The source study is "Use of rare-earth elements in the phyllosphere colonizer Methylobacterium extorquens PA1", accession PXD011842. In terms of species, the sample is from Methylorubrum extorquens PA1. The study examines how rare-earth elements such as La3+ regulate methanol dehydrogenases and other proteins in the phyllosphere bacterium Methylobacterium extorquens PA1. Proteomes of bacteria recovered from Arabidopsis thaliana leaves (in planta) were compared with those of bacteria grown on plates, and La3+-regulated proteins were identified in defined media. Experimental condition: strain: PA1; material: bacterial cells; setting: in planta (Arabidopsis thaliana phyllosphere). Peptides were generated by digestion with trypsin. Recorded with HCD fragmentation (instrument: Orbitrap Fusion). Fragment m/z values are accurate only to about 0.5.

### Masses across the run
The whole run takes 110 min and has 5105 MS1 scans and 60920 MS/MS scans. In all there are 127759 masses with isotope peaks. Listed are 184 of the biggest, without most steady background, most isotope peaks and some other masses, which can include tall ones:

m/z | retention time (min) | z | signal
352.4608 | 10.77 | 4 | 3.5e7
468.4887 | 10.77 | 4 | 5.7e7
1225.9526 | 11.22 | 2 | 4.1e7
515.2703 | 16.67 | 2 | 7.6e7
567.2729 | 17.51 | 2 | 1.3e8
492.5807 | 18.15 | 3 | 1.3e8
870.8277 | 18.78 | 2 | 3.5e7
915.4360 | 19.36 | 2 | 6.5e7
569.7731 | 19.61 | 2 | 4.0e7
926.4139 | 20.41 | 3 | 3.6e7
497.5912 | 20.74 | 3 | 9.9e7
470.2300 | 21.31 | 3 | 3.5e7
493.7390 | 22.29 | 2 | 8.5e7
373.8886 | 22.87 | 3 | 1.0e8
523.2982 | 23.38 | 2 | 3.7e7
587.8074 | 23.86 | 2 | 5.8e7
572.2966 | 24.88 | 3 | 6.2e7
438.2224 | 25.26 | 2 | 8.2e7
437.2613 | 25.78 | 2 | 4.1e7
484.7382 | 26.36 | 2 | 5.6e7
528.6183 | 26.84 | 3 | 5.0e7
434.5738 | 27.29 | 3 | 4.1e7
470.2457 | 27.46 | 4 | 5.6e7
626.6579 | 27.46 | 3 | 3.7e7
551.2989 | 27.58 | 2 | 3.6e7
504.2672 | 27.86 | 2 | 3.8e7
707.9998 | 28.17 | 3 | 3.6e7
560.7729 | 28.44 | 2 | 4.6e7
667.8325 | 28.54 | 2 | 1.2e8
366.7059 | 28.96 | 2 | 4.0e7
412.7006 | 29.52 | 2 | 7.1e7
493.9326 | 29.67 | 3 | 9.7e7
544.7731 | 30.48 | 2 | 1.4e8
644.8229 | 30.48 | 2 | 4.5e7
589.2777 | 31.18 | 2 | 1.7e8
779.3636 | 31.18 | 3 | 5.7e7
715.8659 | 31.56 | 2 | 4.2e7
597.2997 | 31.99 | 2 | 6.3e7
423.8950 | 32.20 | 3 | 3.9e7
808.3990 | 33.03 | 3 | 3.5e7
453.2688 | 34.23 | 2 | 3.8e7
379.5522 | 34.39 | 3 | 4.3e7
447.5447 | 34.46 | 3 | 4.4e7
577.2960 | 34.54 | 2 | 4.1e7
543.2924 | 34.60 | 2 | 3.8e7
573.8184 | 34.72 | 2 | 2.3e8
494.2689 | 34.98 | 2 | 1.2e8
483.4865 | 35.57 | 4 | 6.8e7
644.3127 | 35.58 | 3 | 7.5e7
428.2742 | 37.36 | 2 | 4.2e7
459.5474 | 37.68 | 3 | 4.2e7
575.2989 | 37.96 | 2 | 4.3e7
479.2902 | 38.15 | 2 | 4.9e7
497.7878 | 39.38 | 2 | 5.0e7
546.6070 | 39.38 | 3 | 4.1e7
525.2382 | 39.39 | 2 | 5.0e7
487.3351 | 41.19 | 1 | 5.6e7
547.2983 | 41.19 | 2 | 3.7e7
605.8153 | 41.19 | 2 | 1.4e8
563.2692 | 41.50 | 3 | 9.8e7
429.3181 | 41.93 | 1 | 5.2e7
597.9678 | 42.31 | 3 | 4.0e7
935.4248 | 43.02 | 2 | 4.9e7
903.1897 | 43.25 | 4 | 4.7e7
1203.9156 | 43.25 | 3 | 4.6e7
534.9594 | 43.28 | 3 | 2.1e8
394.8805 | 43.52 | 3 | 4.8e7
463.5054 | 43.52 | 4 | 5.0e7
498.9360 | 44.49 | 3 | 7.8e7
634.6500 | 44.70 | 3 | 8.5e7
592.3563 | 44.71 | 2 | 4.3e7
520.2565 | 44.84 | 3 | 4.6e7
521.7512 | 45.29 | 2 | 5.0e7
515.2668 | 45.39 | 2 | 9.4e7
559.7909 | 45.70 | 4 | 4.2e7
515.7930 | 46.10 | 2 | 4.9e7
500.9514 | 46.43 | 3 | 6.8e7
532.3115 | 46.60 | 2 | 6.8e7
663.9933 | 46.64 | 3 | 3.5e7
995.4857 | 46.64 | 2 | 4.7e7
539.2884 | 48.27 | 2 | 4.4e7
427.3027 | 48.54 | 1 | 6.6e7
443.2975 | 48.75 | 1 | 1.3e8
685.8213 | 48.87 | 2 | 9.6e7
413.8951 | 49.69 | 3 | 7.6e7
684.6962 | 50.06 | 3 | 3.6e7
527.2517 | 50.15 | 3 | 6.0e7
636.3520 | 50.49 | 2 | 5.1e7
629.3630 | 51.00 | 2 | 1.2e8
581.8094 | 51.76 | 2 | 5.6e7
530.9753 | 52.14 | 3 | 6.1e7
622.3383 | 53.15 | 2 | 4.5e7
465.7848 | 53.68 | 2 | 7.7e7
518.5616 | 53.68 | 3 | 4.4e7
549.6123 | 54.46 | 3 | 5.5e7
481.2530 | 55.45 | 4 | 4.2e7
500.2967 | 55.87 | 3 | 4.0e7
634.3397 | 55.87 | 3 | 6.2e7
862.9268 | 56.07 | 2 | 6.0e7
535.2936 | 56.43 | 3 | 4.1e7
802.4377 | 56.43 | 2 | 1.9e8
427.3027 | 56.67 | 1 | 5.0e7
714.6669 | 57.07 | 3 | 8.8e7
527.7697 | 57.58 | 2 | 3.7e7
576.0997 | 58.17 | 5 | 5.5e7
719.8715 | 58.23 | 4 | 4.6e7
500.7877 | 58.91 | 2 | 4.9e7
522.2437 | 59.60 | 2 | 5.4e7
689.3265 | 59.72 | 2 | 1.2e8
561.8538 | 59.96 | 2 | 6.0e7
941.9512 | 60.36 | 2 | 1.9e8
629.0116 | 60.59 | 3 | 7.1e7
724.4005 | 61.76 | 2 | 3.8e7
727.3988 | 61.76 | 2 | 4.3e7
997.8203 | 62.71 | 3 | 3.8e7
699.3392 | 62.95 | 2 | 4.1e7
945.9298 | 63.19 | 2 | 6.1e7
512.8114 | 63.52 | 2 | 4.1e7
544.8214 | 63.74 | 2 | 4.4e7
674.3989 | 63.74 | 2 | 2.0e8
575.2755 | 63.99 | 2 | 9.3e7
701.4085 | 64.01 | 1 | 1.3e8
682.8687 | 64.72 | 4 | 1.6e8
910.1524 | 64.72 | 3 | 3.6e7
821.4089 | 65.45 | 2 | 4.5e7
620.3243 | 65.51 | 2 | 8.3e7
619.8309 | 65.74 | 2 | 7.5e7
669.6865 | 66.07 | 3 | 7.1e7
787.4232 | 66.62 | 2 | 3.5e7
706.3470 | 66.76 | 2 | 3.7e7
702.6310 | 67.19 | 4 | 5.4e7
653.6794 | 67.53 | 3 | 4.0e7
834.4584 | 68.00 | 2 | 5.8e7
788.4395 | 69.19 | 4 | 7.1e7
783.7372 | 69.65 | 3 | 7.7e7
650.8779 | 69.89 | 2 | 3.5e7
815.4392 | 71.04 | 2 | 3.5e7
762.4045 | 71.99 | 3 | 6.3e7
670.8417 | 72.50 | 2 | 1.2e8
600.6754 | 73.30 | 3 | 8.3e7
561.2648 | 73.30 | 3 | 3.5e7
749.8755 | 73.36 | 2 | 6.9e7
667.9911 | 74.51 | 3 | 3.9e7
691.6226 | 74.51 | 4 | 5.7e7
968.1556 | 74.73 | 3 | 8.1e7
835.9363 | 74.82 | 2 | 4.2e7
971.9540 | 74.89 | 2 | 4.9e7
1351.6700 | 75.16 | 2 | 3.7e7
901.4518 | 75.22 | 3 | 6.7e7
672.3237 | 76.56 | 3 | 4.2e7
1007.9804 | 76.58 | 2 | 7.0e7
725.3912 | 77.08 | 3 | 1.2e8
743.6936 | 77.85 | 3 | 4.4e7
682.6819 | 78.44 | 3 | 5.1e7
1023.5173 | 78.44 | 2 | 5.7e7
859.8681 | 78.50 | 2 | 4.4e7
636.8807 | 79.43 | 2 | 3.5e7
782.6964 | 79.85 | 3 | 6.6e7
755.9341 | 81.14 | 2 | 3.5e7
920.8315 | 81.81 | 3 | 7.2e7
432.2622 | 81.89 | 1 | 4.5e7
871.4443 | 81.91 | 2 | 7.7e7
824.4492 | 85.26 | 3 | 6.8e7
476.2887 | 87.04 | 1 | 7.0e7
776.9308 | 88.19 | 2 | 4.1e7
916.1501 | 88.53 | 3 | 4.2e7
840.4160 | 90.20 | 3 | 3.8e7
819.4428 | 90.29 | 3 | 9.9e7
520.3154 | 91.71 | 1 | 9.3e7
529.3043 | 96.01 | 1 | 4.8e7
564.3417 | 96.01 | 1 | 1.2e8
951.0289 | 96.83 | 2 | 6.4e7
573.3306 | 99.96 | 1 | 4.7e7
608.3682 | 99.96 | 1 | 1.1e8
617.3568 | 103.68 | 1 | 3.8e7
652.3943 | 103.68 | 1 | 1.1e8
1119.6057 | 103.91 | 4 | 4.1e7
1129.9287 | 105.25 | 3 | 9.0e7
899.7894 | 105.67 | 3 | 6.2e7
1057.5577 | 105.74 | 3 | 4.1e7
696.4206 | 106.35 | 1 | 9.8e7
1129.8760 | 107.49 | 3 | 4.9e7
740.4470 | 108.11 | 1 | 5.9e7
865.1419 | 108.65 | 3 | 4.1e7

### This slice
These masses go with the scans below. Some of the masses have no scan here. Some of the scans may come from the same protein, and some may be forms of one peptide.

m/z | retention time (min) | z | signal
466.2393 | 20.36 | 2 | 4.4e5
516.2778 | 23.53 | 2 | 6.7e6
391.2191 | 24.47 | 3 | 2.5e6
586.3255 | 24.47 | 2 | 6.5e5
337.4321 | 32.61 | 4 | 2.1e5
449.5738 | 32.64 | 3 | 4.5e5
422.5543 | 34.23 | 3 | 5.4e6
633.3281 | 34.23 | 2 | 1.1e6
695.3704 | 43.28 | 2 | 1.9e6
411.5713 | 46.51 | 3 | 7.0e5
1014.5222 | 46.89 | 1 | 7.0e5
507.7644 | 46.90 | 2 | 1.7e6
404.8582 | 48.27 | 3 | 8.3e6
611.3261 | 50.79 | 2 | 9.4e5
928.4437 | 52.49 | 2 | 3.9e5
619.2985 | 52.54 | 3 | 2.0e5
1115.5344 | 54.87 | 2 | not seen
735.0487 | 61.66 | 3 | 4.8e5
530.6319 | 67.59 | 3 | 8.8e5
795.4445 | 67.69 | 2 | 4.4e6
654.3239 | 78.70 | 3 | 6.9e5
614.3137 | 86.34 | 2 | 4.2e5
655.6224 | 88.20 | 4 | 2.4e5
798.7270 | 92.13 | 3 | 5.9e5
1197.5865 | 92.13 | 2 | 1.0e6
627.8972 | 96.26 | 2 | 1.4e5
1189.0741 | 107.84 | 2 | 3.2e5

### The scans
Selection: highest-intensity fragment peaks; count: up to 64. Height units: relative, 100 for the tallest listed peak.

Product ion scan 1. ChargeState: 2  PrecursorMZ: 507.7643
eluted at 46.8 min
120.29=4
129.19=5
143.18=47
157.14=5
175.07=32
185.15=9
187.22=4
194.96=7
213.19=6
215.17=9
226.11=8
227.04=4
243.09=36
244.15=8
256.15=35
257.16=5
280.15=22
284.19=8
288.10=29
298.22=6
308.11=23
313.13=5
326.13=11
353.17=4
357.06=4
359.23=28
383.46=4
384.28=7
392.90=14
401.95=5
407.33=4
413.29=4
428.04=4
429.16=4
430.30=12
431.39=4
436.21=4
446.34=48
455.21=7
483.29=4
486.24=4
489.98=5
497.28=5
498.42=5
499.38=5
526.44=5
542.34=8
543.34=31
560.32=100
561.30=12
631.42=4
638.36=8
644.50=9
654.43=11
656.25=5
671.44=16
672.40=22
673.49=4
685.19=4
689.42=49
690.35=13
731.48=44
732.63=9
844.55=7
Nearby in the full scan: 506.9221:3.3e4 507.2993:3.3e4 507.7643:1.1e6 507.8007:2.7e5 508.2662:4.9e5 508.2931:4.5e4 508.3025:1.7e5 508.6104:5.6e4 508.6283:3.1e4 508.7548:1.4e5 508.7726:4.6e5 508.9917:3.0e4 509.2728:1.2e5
Explained peaks: 157.14 = y1-H2O, 175.07 = y1, 185.15 = a2, 213.19 = b2, 288.10 = y2, 298.22 = a3, 308.11 = b3-H2O, 326.13 = b3, 359.23 = y3, 392.90 = y7-H2O 2+, 429.16 = y4-NH3, 446.34 = y4, 455.21 = b4, 542.34 = y5-H2O, 560.32 = y5, 561.30 = y5 isotope, 638.36 = b6-H2O, 656.25 = b6, 672.40 = y6-NH3, 673.49 = y6-NH3 isotope, 689.42 = y6, 690.35 = y6 isotope
Best hit: [Gln->pyro-Glu]-QTLENSAIR (almost certain, 99%)

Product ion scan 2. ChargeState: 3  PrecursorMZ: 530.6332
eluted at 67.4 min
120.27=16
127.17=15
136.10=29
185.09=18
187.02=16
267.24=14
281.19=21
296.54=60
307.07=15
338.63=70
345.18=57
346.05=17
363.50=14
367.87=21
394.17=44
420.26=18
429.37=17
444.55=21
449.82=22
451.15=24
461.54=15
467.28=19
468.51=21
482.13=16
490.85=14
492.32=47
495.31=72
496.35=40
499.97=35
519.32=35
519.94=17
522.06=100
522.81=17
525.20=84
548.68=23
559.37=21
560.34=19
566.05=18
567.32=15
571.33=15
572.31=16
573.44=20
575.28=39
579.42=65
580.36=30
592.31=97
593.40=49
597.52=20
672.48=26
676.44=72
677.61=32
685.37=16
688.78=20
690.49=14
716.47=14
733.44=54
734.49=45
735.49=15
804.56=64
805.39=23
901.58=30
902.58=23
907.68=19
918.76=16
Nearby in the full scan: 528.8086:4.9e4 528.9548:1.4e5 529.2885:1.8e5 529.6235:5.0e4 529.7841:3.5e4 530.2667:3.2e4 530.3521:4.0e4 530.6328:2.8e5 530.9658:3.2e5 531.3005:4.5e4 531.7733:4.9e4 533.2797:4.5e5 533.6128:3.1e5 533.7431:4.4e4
Explained peaks: 120.27 = imm(F), 345.18 = y3, 394.17 = b8 2+, 429.37 = b9 2+, 451.15 = y9 2+, 492.32 = y4, 495.31 = b5, 499.97 = y10 2+, 548.68 = y11 2+, 579.42 = y5, 580.36 = y5 isotope, 592.31 = b6, 593.40 = b6 isotope, 672.48 = b7-NH3, 676.44 = y6, 677.61 = y6 isotope, 716.47 = y7-NH3, 733.44 = y7, 804.56 = y8, 805.39 = y8 isotope, 901.58 = y9
Best hit: APLNVPPPAGPSFGIR (almost certain, 99%)

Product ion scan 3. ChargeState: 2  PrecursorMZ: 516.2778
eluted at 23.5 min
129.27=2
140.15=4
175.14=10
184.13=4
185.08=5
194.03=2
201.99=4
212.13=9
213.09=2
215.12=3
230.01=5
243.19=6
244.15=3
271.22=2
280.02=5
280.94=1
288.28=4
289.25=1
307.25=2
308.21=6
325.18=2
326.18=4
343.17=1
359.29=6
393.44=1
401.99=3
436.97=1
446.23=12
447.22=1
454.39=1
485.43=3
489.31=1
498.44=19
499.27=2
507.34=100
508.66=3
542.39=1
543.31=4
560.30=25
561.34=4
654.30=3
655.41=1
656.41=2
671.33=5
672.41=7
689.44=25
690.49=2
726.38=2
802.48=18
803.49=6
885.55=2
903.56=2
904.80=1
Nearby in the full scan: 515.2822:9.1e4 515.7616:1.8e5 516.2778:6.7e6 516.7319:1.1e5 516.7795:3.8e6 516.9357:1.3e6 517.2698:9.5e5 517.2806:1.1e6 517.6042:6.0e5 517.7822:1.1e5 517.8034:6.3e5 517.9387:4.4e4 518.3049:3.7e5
Against scan 1, this peptide measures about 17.03 Da heavier. Recurring here: that scan's y1, y2, y3, y4, y5 and y6. Shifted by that mass: scan 1's b2 to 230.01.
Explained peaks: 175.14 = y1, 212.13 = b2-H2O, 230.01 = b2, 288.28 = y2, 326.18 = b3-NH3, 359.29 = y3, 446.23 = y4, 447.22 = y4 isotope, 507.34 = p-H2O 2+, 543.31 = y5-NH3, 560.30 = y5, 561.34 = y5 isotope, 656.41 = b6-NH3, 671.33 = y6-H2O, 672.41 = y6-NH3, 689.44 = y6, 690.49 = y6 isotope, 726.38 = b7-H2O, 802.48 = y7, 803.49 = y7 isotope, 903.56 = y8
Best hit: QTLENSAIR (almost certain, 99%)

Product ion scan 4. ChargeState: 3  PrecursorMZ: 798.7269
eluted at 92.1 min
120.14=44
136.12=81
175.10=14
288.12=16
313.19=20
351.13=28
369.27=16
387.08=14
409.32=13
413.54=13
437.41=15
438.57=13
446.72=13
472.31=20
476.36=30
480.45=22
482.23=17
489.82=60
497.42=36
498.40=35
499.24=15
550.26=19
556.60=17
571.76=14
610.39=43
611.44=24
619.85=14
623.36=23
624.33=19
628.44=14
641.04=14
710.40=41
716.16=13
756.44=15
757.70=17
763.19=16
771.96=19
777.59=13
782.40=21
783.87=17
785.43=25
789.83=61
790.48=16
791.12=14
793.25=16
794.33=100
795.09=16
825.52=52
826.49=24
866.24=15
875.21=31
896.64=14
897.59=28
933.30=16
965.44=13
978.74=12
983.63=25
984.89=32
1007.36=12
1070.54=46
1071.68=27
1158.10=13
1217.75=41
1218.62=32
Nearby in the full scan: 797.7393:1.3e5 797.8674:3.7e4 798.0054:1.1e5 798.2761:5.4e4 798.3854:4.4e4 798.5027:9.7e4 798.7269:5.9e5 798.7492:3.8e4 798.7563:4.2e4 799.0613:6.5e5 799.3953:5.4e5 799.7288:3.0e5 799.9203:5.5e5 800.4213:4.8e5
Explained peaks: 120.14 = imm(F), 136.12 = imm(Y), 175.10 = y1, 288.12 = y2, 476.36 = y4, 497.42 = b5-H2O, 610.39 = b6-H2O, 623.36 = y5, 628.44 = b6, 710.40 = y6, 825.52 = y7, 896.64 = y8, 983.63 = y9, 1070.54 = y10, 1071.68 = y10 isotope, 1217.75 = y11, 1218.62 = y11 isotope
Best hit: QTITALPTTSYFSSADSFGMIR (almost certain, 99%)

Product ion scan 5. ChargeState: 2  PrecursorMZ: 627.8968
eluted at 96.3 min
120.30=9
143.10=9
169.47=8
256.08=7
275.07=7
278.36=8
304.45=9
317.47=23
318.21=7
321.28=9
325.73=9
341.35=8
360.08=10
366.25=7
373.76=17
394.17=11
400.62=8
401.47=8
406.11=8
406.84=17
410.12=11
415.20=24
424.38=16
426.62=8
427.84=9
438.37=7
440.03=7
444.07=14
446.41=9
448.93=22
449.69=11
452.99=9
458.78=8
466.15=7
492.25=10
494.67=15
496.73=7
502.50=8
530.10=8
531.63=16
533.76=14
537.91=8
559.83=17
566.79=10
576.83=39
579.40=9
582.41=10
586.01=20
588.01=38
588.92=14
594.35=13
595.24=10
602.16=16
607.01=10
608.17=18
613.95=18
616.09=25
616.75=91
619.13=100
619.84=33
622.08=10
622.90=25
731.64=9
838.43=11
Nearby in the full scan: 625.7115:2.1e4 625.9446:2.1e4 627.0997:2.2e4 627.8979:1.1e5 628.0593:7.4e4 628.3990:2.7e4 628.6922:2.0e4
Explained peaks: no ion series assigned
Best hit: unidentified

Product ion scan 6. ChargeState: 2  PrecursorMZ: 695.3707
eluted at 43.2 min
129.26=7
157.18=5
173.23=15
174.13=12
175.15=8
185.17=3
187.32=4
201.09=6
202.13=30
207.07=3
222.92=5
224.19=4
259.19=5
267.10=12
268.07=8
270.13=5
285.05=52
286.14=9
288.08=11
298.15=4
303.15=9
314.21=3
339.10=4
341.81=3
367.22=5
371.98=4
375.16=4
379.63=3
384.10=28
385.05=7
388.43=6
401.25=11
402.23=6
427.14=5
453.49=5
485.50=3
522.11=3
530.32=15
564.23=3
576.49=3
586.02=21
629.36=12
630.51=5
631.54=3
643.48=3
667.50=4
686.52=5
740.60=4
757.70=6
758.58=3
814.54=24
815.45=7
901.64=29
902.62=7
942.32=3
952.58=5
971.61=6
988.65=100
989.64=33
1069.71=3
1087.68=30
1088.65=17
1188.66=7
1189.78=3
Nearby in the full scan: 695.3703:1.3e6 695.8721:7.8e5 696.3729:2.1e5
Explained peaks: 157.18 = y1-H2O, 175.15 = y1, 185.17 = b2-NH3, 202.13 = b2, 270.13 = y2-H2O, 285.05 = b3-H2O, 288.08 = y2, 303.15 = b3, 384.10 = b4-H2O, 385.05 = b4-H2O isotope, 401.25 = y3, 402.23 = b4, 530.32 = y4, 586.02 = y11-H2O 2+, 629.36 = y5, 630.51 = y5 isotope, 686.52 = p-H2O 2+, 814.54 = y7, 815.45 = y7 isotope, 901.64 = y8, 902.62 = y8 isotope, 988.65 = y9, 989.64 = y9 isotope, 1069.71 = y10-H2O, 1087.68 = y10, 1088.65 = y10 isotope, 1188.66 = y11, 1189.78 = y11 isotope
Best hit: NSTVSSGQVEILR (almost certain, 99%)

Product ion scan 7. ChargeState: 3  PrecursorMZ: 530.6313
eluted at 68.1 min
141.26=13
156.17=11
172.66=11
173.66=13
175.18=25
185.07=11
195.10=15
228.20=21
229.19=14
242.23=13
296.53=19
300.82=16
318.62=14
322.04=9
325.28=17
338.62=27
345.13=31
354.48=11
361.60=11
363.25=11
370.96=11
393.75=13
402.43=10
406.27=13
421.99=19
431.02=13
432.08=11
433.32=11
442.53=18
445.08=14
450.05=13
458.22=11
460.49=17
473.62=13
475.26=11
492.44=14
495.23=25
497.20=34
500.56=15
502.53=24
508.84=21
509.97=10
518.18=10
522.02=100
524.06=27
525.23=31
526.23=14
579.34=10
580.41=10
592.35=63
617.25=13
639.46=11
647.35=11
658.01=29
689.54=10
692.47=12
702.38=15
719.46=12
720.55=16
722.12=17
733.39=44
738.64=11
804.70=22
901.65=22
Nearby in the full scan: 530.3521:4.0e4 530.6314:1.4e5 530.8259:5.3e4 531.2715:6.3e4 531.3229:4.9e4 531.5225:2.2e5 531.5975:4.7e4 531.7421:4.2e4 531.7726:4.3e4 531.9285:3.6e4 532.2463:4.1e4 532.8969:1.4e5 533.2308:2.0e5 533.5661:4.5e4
The same precursor as scan 2. Recurring here: scan 2's b5, b6, y3, y4, y5, y7 and y9.
Explained peaks: 175.18 = y1, 345.13 = y3, 393.75 = b8 2+ or y8-H2O 2+, 492.44 = y4, 495.23 = b5, 497.20 = b11-H2O 2+, 579.34 = y5, 592.35 = b6, 689.54 = b7, 733.39 = y7, 901.65 = y9
Best hit: APLNVPPPAGPSFGIR (almost certain, 98%)

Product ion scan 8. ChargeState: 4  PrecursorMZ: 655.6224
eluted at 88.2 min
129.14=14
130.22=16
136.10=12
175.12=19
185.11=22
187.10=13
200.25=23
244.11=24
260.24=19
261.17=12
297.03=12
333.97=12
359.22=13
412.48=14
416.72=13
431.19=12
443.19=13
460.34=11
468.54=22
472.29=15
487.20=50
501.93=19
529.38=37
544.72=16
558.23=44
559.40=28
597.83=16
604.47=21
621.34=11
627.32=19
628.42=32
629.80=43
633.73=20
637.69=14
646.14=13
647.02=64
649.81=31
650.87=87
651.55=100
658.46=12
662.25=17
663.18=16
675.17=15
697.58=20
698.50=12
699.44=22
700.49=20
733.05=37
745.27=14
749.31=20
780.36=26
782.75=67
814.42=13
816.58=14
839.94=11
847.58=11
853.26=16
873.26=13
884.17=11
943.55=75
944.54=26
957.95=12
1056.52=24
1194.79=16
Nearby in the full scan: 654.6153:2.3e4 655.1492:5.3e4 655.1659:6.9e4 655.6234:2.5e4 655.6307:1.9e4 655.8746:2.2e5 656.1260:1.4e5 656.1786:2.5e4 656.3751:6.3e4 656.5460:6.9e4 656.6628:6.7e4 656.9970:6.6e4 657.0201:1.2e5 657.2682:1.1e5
Explained peaks: 129.14 = a1 or y1-H2O, 136.10 = b2 2+, 260.24 = y2, 359.22 = y3, 472.29 = b8 2+, 529.38 = y5, 627.32 = b17 3+, 628.42 = y6 or b5, 649.81 = b12 2+, 651.55 = p-H2O 4+, 662.25 = y12 2+, 697.58 = y13 2+, 699.44 = b6, 733.05 = y14 2+, 782.75 = y15 2+, 814.42 = b7, 943.55 = b8, 944.54 = b8 isotope, 1056.52 = b9, 1194.79 = y11
Best hit: RNDELADEIVAAKPENLLVVAVLK (almost certain, 99%)

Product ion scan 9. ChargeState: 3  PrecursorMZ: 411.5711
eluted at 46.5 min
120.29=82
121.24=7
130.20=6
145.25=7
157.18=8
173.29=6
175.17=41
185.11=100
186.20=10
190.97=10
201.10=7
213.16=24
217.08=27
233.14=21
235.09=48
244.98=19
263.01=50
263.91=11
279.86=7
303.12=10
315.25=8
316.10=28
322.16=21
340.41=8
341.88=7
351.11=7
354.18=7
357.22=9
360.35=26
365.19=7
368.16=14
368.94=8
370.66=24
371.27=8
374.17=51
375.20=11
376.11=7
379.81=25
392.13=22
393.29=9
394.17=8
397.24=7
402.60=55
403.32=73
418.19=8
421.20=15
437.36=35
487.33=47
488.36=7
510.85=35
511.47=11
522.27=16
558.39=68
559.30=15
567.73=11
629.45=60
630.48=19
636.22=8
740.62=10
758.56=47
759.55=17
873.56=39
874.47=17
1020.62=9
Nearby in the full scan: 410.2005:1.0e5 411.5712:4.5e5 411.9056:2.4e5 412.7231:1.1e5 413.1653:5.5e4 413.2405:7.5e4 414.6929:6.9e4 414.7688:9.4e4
Explained peaks: 120.29 = imm(F), 157.18 = y1-H2O, 175.17 = y1, 185.11 = a2, 213.16 = b2, 279.86 = y5 2+, 303.12 = y2 or b5 2+, 315.25 = y6 2+, 357.22 = y3-NH3, 360.35 = b3, 374.17 = y3 or b7 2+, 379.81 = y7 2+, 437.36 = y8 2+, 487.33 = y4, 488.36 = y4 isotope, 510.85 = y9 2+, 558.39 = y5, 559.30 = y5 isotope, 567.73 = y10 2+, 629.45 = y6, 630.48 = y6 isotope, 758.56 = y7, 759.55 = y7 isotope, 873.56 = y8, 874.47 = y8 isotope, 1020.62 = y9
Best hit: VLFDEAAIAKR (almost certain, 99%)

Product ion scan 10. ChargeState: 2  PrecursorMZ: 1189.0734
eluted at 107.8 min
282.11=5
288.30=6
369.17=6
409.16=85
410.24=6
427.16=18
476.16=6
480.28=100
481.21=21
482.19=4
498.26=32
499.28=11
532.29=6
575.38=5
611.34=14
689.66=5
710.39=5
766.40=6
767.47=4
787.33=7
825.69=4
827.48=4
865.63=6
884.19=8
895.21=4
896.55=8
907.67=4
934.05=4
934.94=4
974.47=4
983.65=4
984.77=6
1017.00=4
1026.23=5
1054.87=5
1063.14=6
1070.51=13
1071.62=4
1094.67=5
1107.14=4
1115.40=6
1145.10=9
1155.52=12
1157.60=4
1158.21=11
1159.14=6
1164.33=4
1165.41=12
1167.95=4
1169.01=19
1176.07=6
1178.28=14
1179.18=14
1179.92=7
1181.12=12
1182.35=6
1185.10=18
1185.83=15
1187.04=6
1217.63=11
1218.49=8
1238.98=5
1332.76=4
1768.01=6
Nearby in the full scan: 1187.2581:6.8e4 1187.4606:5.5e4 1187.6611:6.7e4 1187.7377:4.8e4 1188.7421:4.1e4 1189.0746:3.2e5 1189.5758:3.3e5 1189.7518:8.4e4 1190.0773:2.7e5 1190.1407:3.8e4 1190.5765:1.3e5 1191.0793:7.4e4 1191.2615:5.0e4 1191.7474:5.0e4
Compared with scan 4, the neutral mass is about 17.03 Da lighter. Shared peaks include that scan's y2, y4, y6, y8, y9, y10 and y11. Shifted by that mass: scan 4's b6 to 611.34.
Explained peaks: 288.30 = y2, 409.16 = b4-H2O, 427.16 = b4, 476.16 = y4, 480.28 = b5-H2O, 498.26 = b5, 499.28 = b5 isotope, 611.34 = b6, 710.39 = y6, 884.19 = y16 2+, 896.55 = y8, 983.65 = y9, 1070.51 = y10, 1071.62 = y10 isotope, 1217.63 = y11, 1218.49 = y11 isotope
Best hit: [Gln->pyro-Glu]-QTITALPTTSYFSSADSFGMIR (almost certain, 99%)

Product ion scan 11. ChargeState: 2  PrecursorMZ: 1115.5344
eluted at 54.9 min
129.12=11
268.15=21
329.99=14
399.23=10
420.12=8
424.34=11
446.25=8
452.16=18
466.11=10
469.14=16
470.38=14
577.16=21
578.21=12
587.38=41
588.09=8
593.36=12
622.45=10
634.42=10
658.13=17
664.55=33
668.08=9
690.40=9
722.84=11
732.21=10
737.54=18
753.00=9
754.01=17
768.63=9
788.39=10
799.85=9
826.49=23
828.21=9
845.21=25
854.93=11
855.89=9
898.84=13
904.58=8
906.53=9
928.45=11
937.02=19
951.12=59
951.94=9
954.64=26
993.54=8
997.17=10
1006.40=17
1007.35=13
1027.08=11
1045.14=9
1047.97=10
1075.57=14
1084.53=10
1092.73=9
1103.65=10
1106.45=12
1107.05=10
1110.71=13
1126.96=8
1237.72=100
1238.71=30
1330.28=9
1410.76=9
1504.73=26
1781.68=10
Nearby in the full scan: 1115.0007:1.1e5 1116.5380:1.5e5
Explained peaks: 329.99 = b3, 399.23 = a4, 587.38 = y5, 753.00 = y15 2+, 826.49 = y8, 845.21 = y17 2+, 951.12 = y19 2+, 954.64 = y9, 993.54 = b10, 1106.45 = p-H2O 2+, 1237.72 = y12, 1238.71 = y12 isotope, 1504.73 = y15
Best hit: TDIPDPSPAVPADQPAAPEGER (highly likely, 90%)

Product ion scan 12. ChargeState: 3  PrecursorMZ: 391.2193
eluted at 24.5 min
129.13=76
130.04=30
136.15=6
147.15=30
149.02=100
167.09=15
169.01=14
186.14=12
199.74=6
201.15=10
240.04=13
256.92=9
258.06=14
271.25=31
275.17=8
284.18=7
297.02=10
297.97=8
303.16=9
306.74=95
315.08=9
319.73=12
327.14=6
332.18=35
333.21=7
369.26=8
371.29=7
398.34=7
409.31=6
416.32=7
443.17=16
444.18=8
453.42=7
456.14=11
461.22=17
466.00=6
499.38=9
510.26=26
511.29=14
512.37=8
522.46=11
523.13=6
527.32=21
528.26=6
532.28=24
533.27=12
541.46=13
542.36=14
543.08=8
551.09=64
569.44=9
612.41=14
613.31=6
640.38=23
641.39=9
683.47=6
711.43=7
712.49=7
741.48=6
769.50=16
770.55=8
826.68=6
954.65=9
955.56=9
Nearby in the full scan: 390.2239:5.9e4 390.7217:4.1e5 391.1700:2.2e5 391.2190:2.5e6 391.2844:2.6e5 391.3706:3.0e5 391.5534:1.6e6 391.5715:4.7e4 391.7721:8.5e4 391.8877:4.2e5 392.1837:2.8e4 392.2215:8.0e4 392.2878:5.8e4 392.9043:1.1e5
Explained peaks: 129.13 = b2 or y1-H2O, 147.15 = y1, 199.74 = b4 2+, 275.17 = y2, 332.18 = y3, 398.34 = b4, 443.17 = y4-H2O, 461.22 = y4, 466.00 = y8 2+, 510.26 = b5-NH3, 522.46 = y9 2+, 527.32 = b5, 528.26 = b5 isotope, 532.28 = y5, 551.09 = y10 2+, 640.38 = b6, 641.39 = b6 isotope, 711.43 = b7
Best hit: AGLRELAEGQK (almost certain, 99%)

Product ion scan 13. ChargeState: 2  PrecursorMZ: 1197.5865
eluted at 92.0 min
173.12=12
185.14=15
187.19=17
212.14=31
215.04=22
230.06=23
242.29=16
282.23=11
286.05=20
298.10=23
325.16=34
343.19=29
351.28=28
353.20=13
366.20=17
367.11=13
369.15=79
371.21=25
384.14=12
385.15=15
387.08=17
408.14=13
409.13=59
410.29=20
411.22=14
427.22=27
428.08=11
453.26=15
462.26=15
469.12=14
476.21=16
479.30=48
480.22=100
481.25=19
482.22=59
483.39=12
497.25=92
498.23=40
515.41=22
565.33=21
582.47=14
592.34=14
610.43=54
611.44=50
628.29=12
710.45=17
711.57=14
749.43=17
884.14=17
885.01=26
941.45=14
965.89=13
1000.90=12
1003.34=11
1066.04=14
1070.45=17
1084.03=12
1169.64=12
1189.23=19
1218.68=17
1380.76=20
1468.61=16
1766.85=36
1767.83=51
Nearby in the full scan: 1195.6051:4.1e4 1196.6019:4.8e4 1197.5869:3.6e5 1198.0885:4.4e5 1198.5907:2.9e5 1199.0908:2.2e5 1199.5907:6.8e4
The same neutral mass as scan 4, at another charge and at about the same time. Recurring here: that scan's b6, y4, y6 and y10.
Explained peaks: 212.14 = b2-H2O, 230.06 = b2, 325.16 = b3-H2O, 343.19 = b3, 427.22 = b4-NH3, 476.21 = y4, 497.25 = b5-H2O, 498.23 = b5-H2O isotope, 515.41 = b5, 610.43 = b6-H2O, 628.29 = b6, 710.45 = y6, 884.14 = y16 2+, 1070.45 = y10, 1380.76 = y12, 1766.85 = y16
Best hit: QTITALPTTSYFSSADSFGMIR (highly likely, 90%)

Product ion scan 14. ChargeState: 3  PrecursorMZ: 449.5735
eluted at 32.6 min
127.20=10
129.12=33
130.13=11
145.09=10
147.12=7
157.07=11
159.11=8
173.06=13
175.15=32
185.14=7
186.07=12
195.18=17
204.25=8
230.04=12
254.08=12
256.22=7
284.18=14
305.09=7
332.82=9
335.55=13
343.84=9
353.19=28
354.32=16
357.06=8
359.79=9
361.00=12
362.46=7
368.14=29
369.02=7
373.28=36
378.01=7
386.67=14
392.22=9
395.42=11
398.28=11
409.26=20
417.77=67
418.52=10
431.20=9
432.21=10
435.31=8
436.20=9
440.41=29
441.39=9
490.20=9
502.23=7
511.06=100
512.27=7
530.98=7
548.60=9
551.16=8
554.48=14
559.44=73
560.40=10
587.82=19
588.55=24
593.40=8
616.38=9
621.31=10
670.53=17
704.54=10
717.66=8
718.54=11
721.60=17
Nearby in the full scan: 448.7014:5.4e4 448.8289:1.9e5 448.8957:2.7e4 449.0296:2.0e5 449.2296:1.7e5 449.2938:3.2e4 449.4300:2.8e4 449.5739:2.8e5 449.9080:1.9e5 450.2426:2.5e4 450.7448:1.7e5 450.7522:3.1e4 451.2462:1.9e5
Explained peaks: 145.09 = a2, 159.11 = imm(W), 173.06 = b2, 175.15 = y1, 230.04 = b3, 368.14 = y6 2+, 373.28 = y9 3+, 409.26 = y3, 417.77 = y7 2+, 511.06 = y8 2+, 559.44 = y9 2+, 587.82 = y10 2+, 616.38 = y11 2+
Best hit: DGGPWVAVRPHR (almost certain, 99%)

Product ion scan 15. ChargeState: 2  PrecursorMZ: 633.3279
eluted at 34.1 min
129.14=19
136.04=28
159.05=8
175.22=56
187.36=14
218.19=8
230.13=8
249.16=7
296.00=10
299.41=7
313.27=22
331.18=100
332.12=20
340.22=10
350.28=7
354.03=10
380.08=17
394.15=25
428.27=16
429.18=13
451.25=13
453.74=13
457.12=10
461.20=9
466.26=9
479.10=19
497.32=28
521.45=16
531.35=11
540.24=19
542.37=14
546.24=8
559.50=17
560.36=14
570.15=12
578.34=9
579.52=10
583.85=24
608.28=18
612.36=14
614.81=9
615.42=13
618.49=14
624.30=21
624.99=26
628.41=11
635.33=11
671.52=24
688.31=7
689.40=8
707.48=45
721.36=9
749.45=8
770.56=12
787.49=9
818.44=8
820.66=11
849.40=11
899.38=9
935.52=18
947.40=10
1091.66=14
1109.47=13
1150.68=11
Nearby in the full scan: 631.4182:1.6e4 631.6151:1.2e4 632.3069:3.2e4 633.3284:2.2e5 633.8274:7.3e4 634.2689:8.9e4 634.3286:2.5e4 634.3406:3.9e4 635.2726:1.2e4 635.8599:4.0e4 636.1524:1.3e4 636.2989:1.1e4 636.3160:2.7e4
Explained peaks: 136.04 = imm(Y), 159.05 = a2, 175.22 = y1, 187.36 = b2, 313.27 = y2-H2O, 331.18 = y2, 350.28 = b3, 428.27 = y3-H2O, 451.25 = a4, 461.20 = b4-H2O, 479.10 = b4, 542.37 = y4-NH3, 546.24 = b9 2+, 559.50 = y4, 578.34 = b5, 583.85 = y9 2+, 624.30 = p-H2O 2+, 688.31 = y5, 689.40 = b6-H2O, 707.48 = b6, 770.56 = y6-NH3, 787.49 = y6, 820.66 = b7, 935.52 = b8, 1091.66 = b9
Best hit: VSYEVEIDRR (almost certain, 99%)

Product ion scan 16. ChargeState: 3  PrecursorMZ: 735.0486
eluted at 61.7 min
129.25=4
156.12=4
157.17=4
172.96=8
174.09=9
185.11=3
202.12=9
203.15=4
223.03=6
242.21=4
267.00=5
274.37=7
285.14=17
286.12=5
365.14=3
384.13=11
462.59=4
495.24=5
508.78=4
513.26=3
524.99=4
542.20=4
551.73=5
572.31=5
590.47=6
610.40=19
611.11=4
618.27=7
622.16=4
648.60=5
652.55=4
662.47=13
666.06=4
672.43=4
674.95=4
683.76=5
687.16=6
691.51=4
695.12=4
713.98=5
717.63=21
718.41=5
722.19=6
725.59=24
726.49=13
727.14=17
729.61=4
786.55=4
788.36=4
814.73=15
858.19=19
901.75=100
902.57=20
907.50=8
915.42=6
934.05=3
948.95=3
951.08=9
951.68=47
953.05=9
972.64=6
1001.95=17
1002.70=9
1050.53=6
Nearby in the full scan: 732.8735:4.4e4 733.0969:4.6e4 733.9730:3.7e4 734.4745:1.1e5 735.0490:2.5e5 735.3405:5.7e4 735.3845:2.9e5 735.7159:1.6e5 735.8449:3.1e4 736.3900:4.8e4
Explained peaks: 174.09 = a2, 185.11 = b2-NH3, 202.12 = b2, 274.37 = y2, 285.14 = b3-H2O, 618.27 = y5, 672.43 = y11 2+, 717.63 = y6, 722.19 = y12 2+, 814.73 = y14 2+, 858.19 = y15 2+, 901.75 = y16 2+, 951.08 = y17 2+, 1001.95 = y18 2+
Best hit: NSTVSSGQVEILRDVQSEVR (almost certain, 99%)

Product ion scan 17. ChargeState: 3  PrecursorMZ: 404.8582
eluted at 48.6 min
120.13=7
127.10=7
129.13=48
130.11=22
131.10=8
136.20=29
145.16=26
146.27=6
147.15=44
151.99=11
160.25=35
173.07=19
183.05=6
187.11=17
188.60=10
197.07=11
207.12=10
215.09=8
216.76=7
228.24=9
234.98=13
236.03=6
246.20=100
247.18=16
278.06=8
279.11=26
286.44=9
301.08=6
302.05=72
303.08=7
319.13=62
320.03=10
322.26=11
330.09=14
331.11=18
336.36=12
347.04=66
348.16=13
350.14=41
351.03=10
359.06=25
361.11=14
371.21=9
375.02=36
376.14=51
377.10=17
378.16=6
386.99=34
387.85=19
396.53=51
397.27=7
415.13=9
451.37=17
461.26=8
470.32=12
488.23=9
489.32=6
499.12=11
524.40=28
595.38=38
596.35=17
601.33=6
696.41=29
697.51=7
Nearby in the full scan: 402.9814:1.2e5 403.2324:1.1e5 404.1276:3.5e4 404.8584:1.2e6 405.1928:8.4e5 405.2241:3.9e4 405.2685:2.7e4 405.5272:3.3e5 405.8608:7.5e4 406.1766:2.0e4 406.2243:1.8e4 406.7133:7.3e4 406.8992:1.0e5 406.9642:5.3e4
Explained peaks: no ion series assigned
Best hit: no confident match

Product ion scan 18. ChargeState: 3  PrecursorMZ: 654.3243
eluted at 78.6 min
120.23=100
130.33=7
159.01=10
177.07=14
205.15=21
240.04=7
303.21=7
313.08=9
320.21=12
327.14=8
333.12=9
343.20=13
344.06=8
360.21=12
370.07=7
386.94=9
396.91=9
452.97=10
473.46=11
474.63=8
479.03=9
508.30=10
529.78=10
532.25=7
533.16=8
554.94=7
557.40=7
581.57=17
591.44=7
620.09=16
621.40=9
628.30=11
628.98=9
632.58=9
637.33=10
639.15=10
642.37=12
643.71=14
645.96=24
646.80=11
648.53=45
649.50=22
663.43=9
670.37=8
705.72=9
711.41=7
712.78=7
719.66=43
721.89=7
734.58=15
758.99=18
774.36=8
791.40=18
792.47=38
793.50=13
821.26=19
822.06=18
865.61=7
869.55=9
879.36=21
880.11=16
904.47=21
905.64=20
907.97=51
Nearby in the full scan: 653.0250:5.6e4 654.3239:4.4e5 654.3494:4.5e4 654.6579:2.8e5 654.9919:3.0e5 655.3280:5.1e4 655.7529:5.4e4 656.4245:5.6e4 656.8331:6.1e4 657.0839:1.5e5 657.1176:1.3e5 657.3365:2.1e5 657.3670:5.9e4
Explained peaks: 120.23 = imm(F), 177.07 = a2, 205.15 = b2, 303.21 = y2, 320.21 = b3, 343.20 = y3-NH3, 360.21 = y3, 452.97 = y9 2+, 473.46 = y4, 581.57 = y11 2+, 645.96 = y12 2+, 648.53 = p-H2O 3+, 719.66 = y13 2+, 734.58 = y7, 774.36 = y8-NH3, 791.40 = y8, 792.47 = b15-H2O 2+, 879.36 = y16 2+, 904.47 = y9
Best hit: FGDGFFEEQLGGGFIGRK (almost certain, 99%)

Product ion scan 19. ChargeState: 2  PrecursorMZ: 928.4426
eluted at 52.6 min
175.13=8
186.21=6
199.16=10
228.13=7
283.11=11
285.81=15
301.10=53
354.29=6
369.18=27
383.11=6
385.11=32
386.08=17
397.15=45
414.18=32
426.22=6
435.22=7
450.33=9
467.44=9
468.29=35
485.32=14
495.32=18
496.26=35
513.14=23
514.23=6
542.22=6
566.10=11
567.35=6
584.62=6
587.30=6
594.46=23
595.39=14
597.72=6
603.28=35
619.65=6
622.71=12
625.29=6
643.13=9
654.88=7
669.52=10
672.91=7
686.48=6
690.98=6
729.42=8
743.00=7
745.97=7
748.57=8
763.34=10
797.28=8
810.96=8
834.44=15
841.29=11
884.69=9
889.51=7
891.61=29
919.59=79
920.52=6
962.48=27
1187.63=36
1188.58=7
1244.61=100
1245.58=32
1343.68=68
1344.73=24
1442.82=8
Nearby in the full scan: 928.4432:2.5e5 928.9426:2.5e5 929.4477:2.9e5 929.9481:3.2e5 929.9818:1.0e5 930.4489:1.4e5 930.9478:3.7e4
Explained peaks: 175.13 = y1, 186.21 = b2, 283.11 = b3-H2O, 301.10 = b3, 397.15 = b4-NH3, 414.18 = b4, 435.22 = y3, 485.32 = a5, 495.32 = b5-H2O, 496.26 = b5-NH3, 513.14 = b5, 514.23 = b5 isotope, 594.46 = b6-H2O or y11 2+, 603.28 = y5, 622.71 = y12 2+, 669.52 = b7, 748.57 = b8-H2O, 763.34 = y6, 834.44 = y7, 891.61 = y8, 919.59 = p-H2O 2+, 962.48 = y9, 1187.63 = y11, 1188.58 = y11 isotope, 1244.61 = y12, 1245.58 = y12 isotope, 1343.68 = y13, 1344.73 = y13 isotope, 1442.82 = y14
Best hit: QGDLVVGPQAGAC[Carbamidomethyl]PAMER (almost certain, 99%)

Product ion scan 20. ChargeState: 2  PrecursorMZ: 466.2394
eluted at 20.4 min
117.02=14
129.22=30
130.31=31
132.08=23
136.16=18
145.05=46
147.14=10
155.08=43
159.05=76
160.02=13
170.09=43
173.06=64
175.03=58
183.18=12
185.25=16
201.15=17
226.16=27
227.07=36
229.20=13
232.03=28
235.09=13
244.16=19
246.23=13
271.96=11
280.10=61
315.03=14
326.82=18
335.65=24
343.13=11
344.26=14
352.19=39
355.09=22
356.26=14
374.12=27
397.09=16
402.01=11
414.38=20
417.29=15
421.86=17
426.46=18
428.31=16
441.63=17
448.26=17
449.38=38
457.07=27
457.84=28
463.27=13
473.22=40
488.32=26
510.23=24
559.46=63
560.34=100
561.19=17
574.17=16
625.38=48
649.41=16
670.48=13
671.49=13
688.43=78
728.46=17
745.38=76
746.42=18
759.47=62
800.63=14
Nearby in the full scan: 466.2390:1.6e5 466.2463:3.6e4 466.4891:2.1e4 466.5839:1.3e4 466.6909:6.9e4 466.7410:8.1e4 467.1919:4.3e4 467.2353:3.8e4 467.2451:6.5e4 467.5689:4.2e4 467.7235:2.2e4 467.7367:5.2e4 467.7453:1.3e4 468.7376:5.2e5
Explained peaks: 175.03 = y1, 226.16 = b2-H2O, 244.16 = b2, 246.23 = y2, 344.26 = a3, 355.09 = b3-NH3, 374.12 = y3, 457.07 = p-H2O 2+, 473.22 = y4, 560.34 = y5, 561.19 = y5 isotope, 688.43 = y6, 745.38 = y7, 746.42 = y7 isotope
Best hit: WGQSVQAR (almost certain, 98%)

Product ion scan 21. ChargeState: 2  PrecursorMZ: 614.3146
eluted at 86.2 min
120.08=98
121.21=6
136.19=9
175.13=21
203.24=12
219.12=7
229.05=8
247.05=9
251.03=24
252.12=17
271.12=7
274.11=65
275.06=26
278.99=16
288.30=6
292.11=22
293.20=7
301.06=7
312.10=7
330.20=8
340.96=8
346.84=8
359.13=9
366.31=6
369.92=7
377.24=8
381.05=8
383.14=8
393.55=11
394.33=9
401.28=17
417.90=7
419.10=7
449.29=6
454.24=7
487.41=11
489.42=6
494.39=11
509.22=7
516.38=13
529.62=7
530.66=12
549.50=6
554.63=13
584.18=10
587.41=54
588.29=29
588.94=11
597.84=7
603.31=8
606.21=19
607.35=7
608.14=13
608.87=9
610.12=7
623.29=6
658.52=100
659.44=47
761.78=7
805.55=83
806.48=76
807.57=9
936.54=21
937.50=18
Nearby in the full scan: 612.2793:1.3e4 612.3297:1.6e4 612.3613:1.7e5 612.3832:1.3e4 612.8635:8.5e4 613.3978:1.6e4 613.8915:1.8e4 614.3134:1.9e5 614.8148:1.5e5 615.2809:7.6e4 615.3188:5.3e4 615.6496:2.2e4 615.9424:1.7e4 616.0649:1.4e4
Explained peaks: 120.08 = imm(F), 175.13 = y1, 271.12 = y2-NH3, 274.11 = b3-H2O, 288.30 = y2, 292.11 = b3, 401.28 = y3, 516.38 = y4, 587.41 = y5, 623.29 = b6-H2O, 658.52 = y6, 659.44 = y6 isotope, 805.55 = y7, 936.54 = y8
Best hit: GSFMFAADLLR (almost certain, 99%)

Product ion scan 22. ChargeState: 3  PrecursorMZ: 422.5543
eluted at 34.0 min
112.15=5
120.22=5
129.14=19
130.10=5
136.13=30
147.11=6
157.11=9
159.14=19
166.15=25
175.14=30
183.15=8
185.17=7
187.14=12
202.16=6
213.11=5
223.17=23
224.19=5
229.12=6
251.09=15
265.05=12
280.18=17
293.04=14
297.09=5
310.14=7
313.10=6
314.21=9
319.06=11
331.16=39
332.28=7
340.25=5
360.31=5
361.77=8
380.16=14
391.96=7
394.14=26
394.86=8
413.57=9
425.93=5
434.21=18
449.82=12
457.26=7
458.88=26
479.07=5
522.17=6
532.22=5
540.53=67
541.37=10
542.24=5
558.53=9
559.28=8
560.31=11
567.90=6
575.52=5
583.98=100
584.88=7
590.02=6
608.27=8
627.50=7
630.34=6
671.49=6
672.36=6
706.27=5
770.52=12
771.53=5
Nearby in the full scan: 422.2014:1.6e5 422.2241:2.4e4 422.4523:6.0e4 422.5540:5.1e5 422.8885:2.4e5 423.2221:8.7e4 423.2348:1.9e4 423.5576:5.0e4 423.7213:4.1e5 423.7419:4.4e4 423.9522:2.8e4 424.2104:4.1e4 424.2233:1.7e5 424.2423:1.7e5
Same neutral mass as scan 15, at another charge and at about the same time. The peaks in common include that scan's b2, y1, y2 and y9 2+.
Explained peaks: 136.13 = imm(Y), 157.11 = y1-H2O, 159.14 = a2, 166.15 = y2 2+, 175.14 = y1, 187.14 = b2, 280.18 = y4 2+, 314.21 = y2-NH3, 331.16 = y2, 394.14 = y6 2+, 458.88 = y7 2+, 540.53 = y8 2+, 560.31 = b5-H2O, 583.98 = y9 2+
Best hit: VSYEVEIDRR (almost certain, 99%)

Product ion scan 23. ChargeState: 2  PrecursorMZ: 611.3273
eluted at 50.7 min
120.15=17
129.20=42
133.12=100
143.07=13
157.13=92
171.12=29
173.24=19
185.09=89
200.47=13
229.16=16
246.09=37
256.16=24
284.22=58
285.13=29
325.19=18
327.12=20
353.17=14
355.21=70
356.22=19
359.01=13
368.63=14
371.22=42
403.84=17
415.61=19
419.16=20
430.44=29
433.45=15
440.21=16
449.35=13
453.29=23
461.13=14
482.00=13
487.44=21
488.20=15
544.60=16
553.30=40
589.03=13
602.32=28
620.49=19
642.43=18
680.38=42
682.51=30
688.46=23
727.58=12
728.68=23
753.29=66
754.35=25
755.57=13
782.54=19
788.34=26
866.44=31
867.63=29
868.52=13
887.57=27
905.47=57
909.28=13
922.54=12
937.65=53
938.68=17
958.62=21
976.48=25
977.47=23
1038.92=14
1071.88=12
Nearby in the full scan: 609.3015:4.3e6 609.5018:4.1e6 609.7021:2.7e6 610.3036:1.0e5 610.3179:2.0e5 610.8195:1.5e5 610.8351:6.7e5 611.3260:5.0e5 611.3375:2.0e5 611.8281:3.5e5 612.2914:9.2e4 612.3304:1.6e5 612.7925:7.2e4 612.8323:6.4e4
Explained peaks: 120.15 = imm(F), 133.12 = y1, 229.16 = y2-NH3, 246.09 = y2, 284.22 = b3-NH3, 430.44 = b4, 487.44 = b5, 602.32 = p-H2O 2+, 788.34 = b8-H2O, 887.57 = b9-H2O, 905.47 = b9, 958.62 = b10-H2O, 976.48 = b10
Best hit: AKTEGAFTVALN (almost certain, 99%)

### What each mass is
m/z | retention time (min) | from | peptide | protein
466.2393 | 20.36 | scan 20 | WGQSVQAR | minC
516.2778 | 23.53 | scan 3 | QTLENSAIR | Uncharacterized protein (A0A2N9AZL9)
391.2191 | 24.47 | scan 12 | AGLRELAEGQK | Putative cold shock protein y4cH (A0A2N9AYW2)
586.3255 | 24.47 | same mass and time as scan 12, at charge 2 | AGLRELAEGQK | Putative cold shock protein y4cH (A0A2N9AYW2)
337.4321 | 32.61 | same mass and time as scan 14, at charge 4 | DGGPWVAVRPHR | Uncharacterized protein (A0AAX3WGK3)
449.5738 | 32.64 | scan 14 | DGGPWVAVRPHR | Uncharacterized protein (A0AAX3WGK3)
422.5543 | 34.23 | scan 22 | VSYEVEIDRR | Putative cold shock protein y4cH (A0A2N9AYW2)
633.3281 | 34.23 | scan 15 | VSYEVEIDRR | Putative cold shock protein y4cH (A0A2N9AYW2)
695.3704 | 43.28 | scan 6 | NSTVSSGQVEILR | hpt
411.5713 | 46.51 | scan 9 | VLFDEAAIAKR | hpt
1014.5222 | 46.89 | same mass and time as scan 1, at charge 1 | [Gln->pyro-Glu]-QTLENSAIR | Uncharacterized protein (A0A2N9AZL9)
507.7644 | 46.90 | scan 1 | [Gln->pyro-Glu]-QTLENSAIR | Uncharacterized protein (A0A2N9AZL9)
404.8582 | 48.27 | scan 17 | unassigned | -
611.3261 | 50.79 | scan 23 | AKTEGAFTVALN | Succinyl-CoA--3-ketoacid-CoA transferase (A0A1S1P0B2)
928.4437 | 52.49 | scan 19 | QGDLVVGPQAGAC[Carbamidomethyl]PAMER | Uncharacterized protein (A0AAX3WGK3)
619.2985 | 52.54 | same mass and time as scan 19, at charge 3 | QGDLVVGPQAGAC[Carbamidomethyl]PAMER | Uncharacterized protein (A0AAX3WGK3)
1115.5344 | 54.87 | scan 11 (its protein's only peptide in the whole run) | TDIPDPSPAVPADQPAAPEGER | Pseudouridine synthase (B7L142) (rests on one peptide)
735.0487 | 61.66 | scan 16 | NSTVSSGQVEILRDVQSEVR | hpt
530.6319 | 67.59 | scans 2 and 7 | APLNVPPPAGPSFGIR | Uncharacterized protein (A0A2N9AZL9)
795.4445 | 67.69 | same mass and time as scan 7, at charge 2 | APLNVPPPAGPSFGIR | Uncharacterized protein (A0A2N9AZL9)
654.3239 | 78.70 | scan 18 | FGDGFFEEQLGGGFIGRK | Uncharacterized protein (A0AAX3WGK3)
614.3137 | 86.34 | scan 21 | GSFMFAADLLR | hpt
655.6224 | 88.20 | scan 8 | RNDELADEIVAAKPENLLVVAVLK | hpt
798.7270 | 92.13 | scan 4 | QTITALPTTSYFSSADSFGMIR | Succinyl-CoA--3-ketoacid-CoA transferase (A0A1S1P0B2)
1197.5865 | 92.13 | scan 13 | QTITALPTTSYFSSADSFGMIR | Succinyl-CoA--3-ketoacid-CoA transferase (A0A1S1P0B2)
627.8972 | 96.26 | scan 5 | unassigned | -
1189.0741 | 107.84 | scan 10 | [Gln->pyro-Glu]-QTITALPTTSYFSSADSFGMIR | Succinyl-CoA--3-ketoacid-CoA transferase (A0A1S1P0B2)

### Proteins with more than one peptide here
- Scans 1, 2, 3 and 7: 2 peptides of Uncharacterized protein (TK0001_6202, A0A2N9AZL9, Methylorubrum extorquens). These scans cover residues 58-66 and 72-87 of its 88 residues.
- Scans 4, 10, 13 and 23: 2 peptides of Succinyl-CoA--3-ketoacid-CoA transferase (BK022_24680, A0A1S1P0B2, Methylorubrum extorquens). These scans cover residues 72-93 and 208-219 of its 219 residues.
- Scans 6, 8, 9, 16 and 21: 5 peptides of Hypoxanthine phosphoribosyltransferase (hpt, A0A2N9AQD2, Methylorubrum extorquens). These scans cover residues 35-79 and 100-119 of its 214 residues.
- Scans 12, 15 and 22: 2 peptides of Putative cold shock protein y4cH (TK0001_5953, A0A2N9AYW2, Methylorubrum extorquens). These scans cover residues 37-57 of its 69 residues.
- Scans 14, 18 and 19: 3 peptides of Uncharacterized protein (KEC54_26595, A0AAX3WGK3, Methylorubrum extorquens). These scans cover residues 45-56, 102-119 and 131-148 of its 155 residues.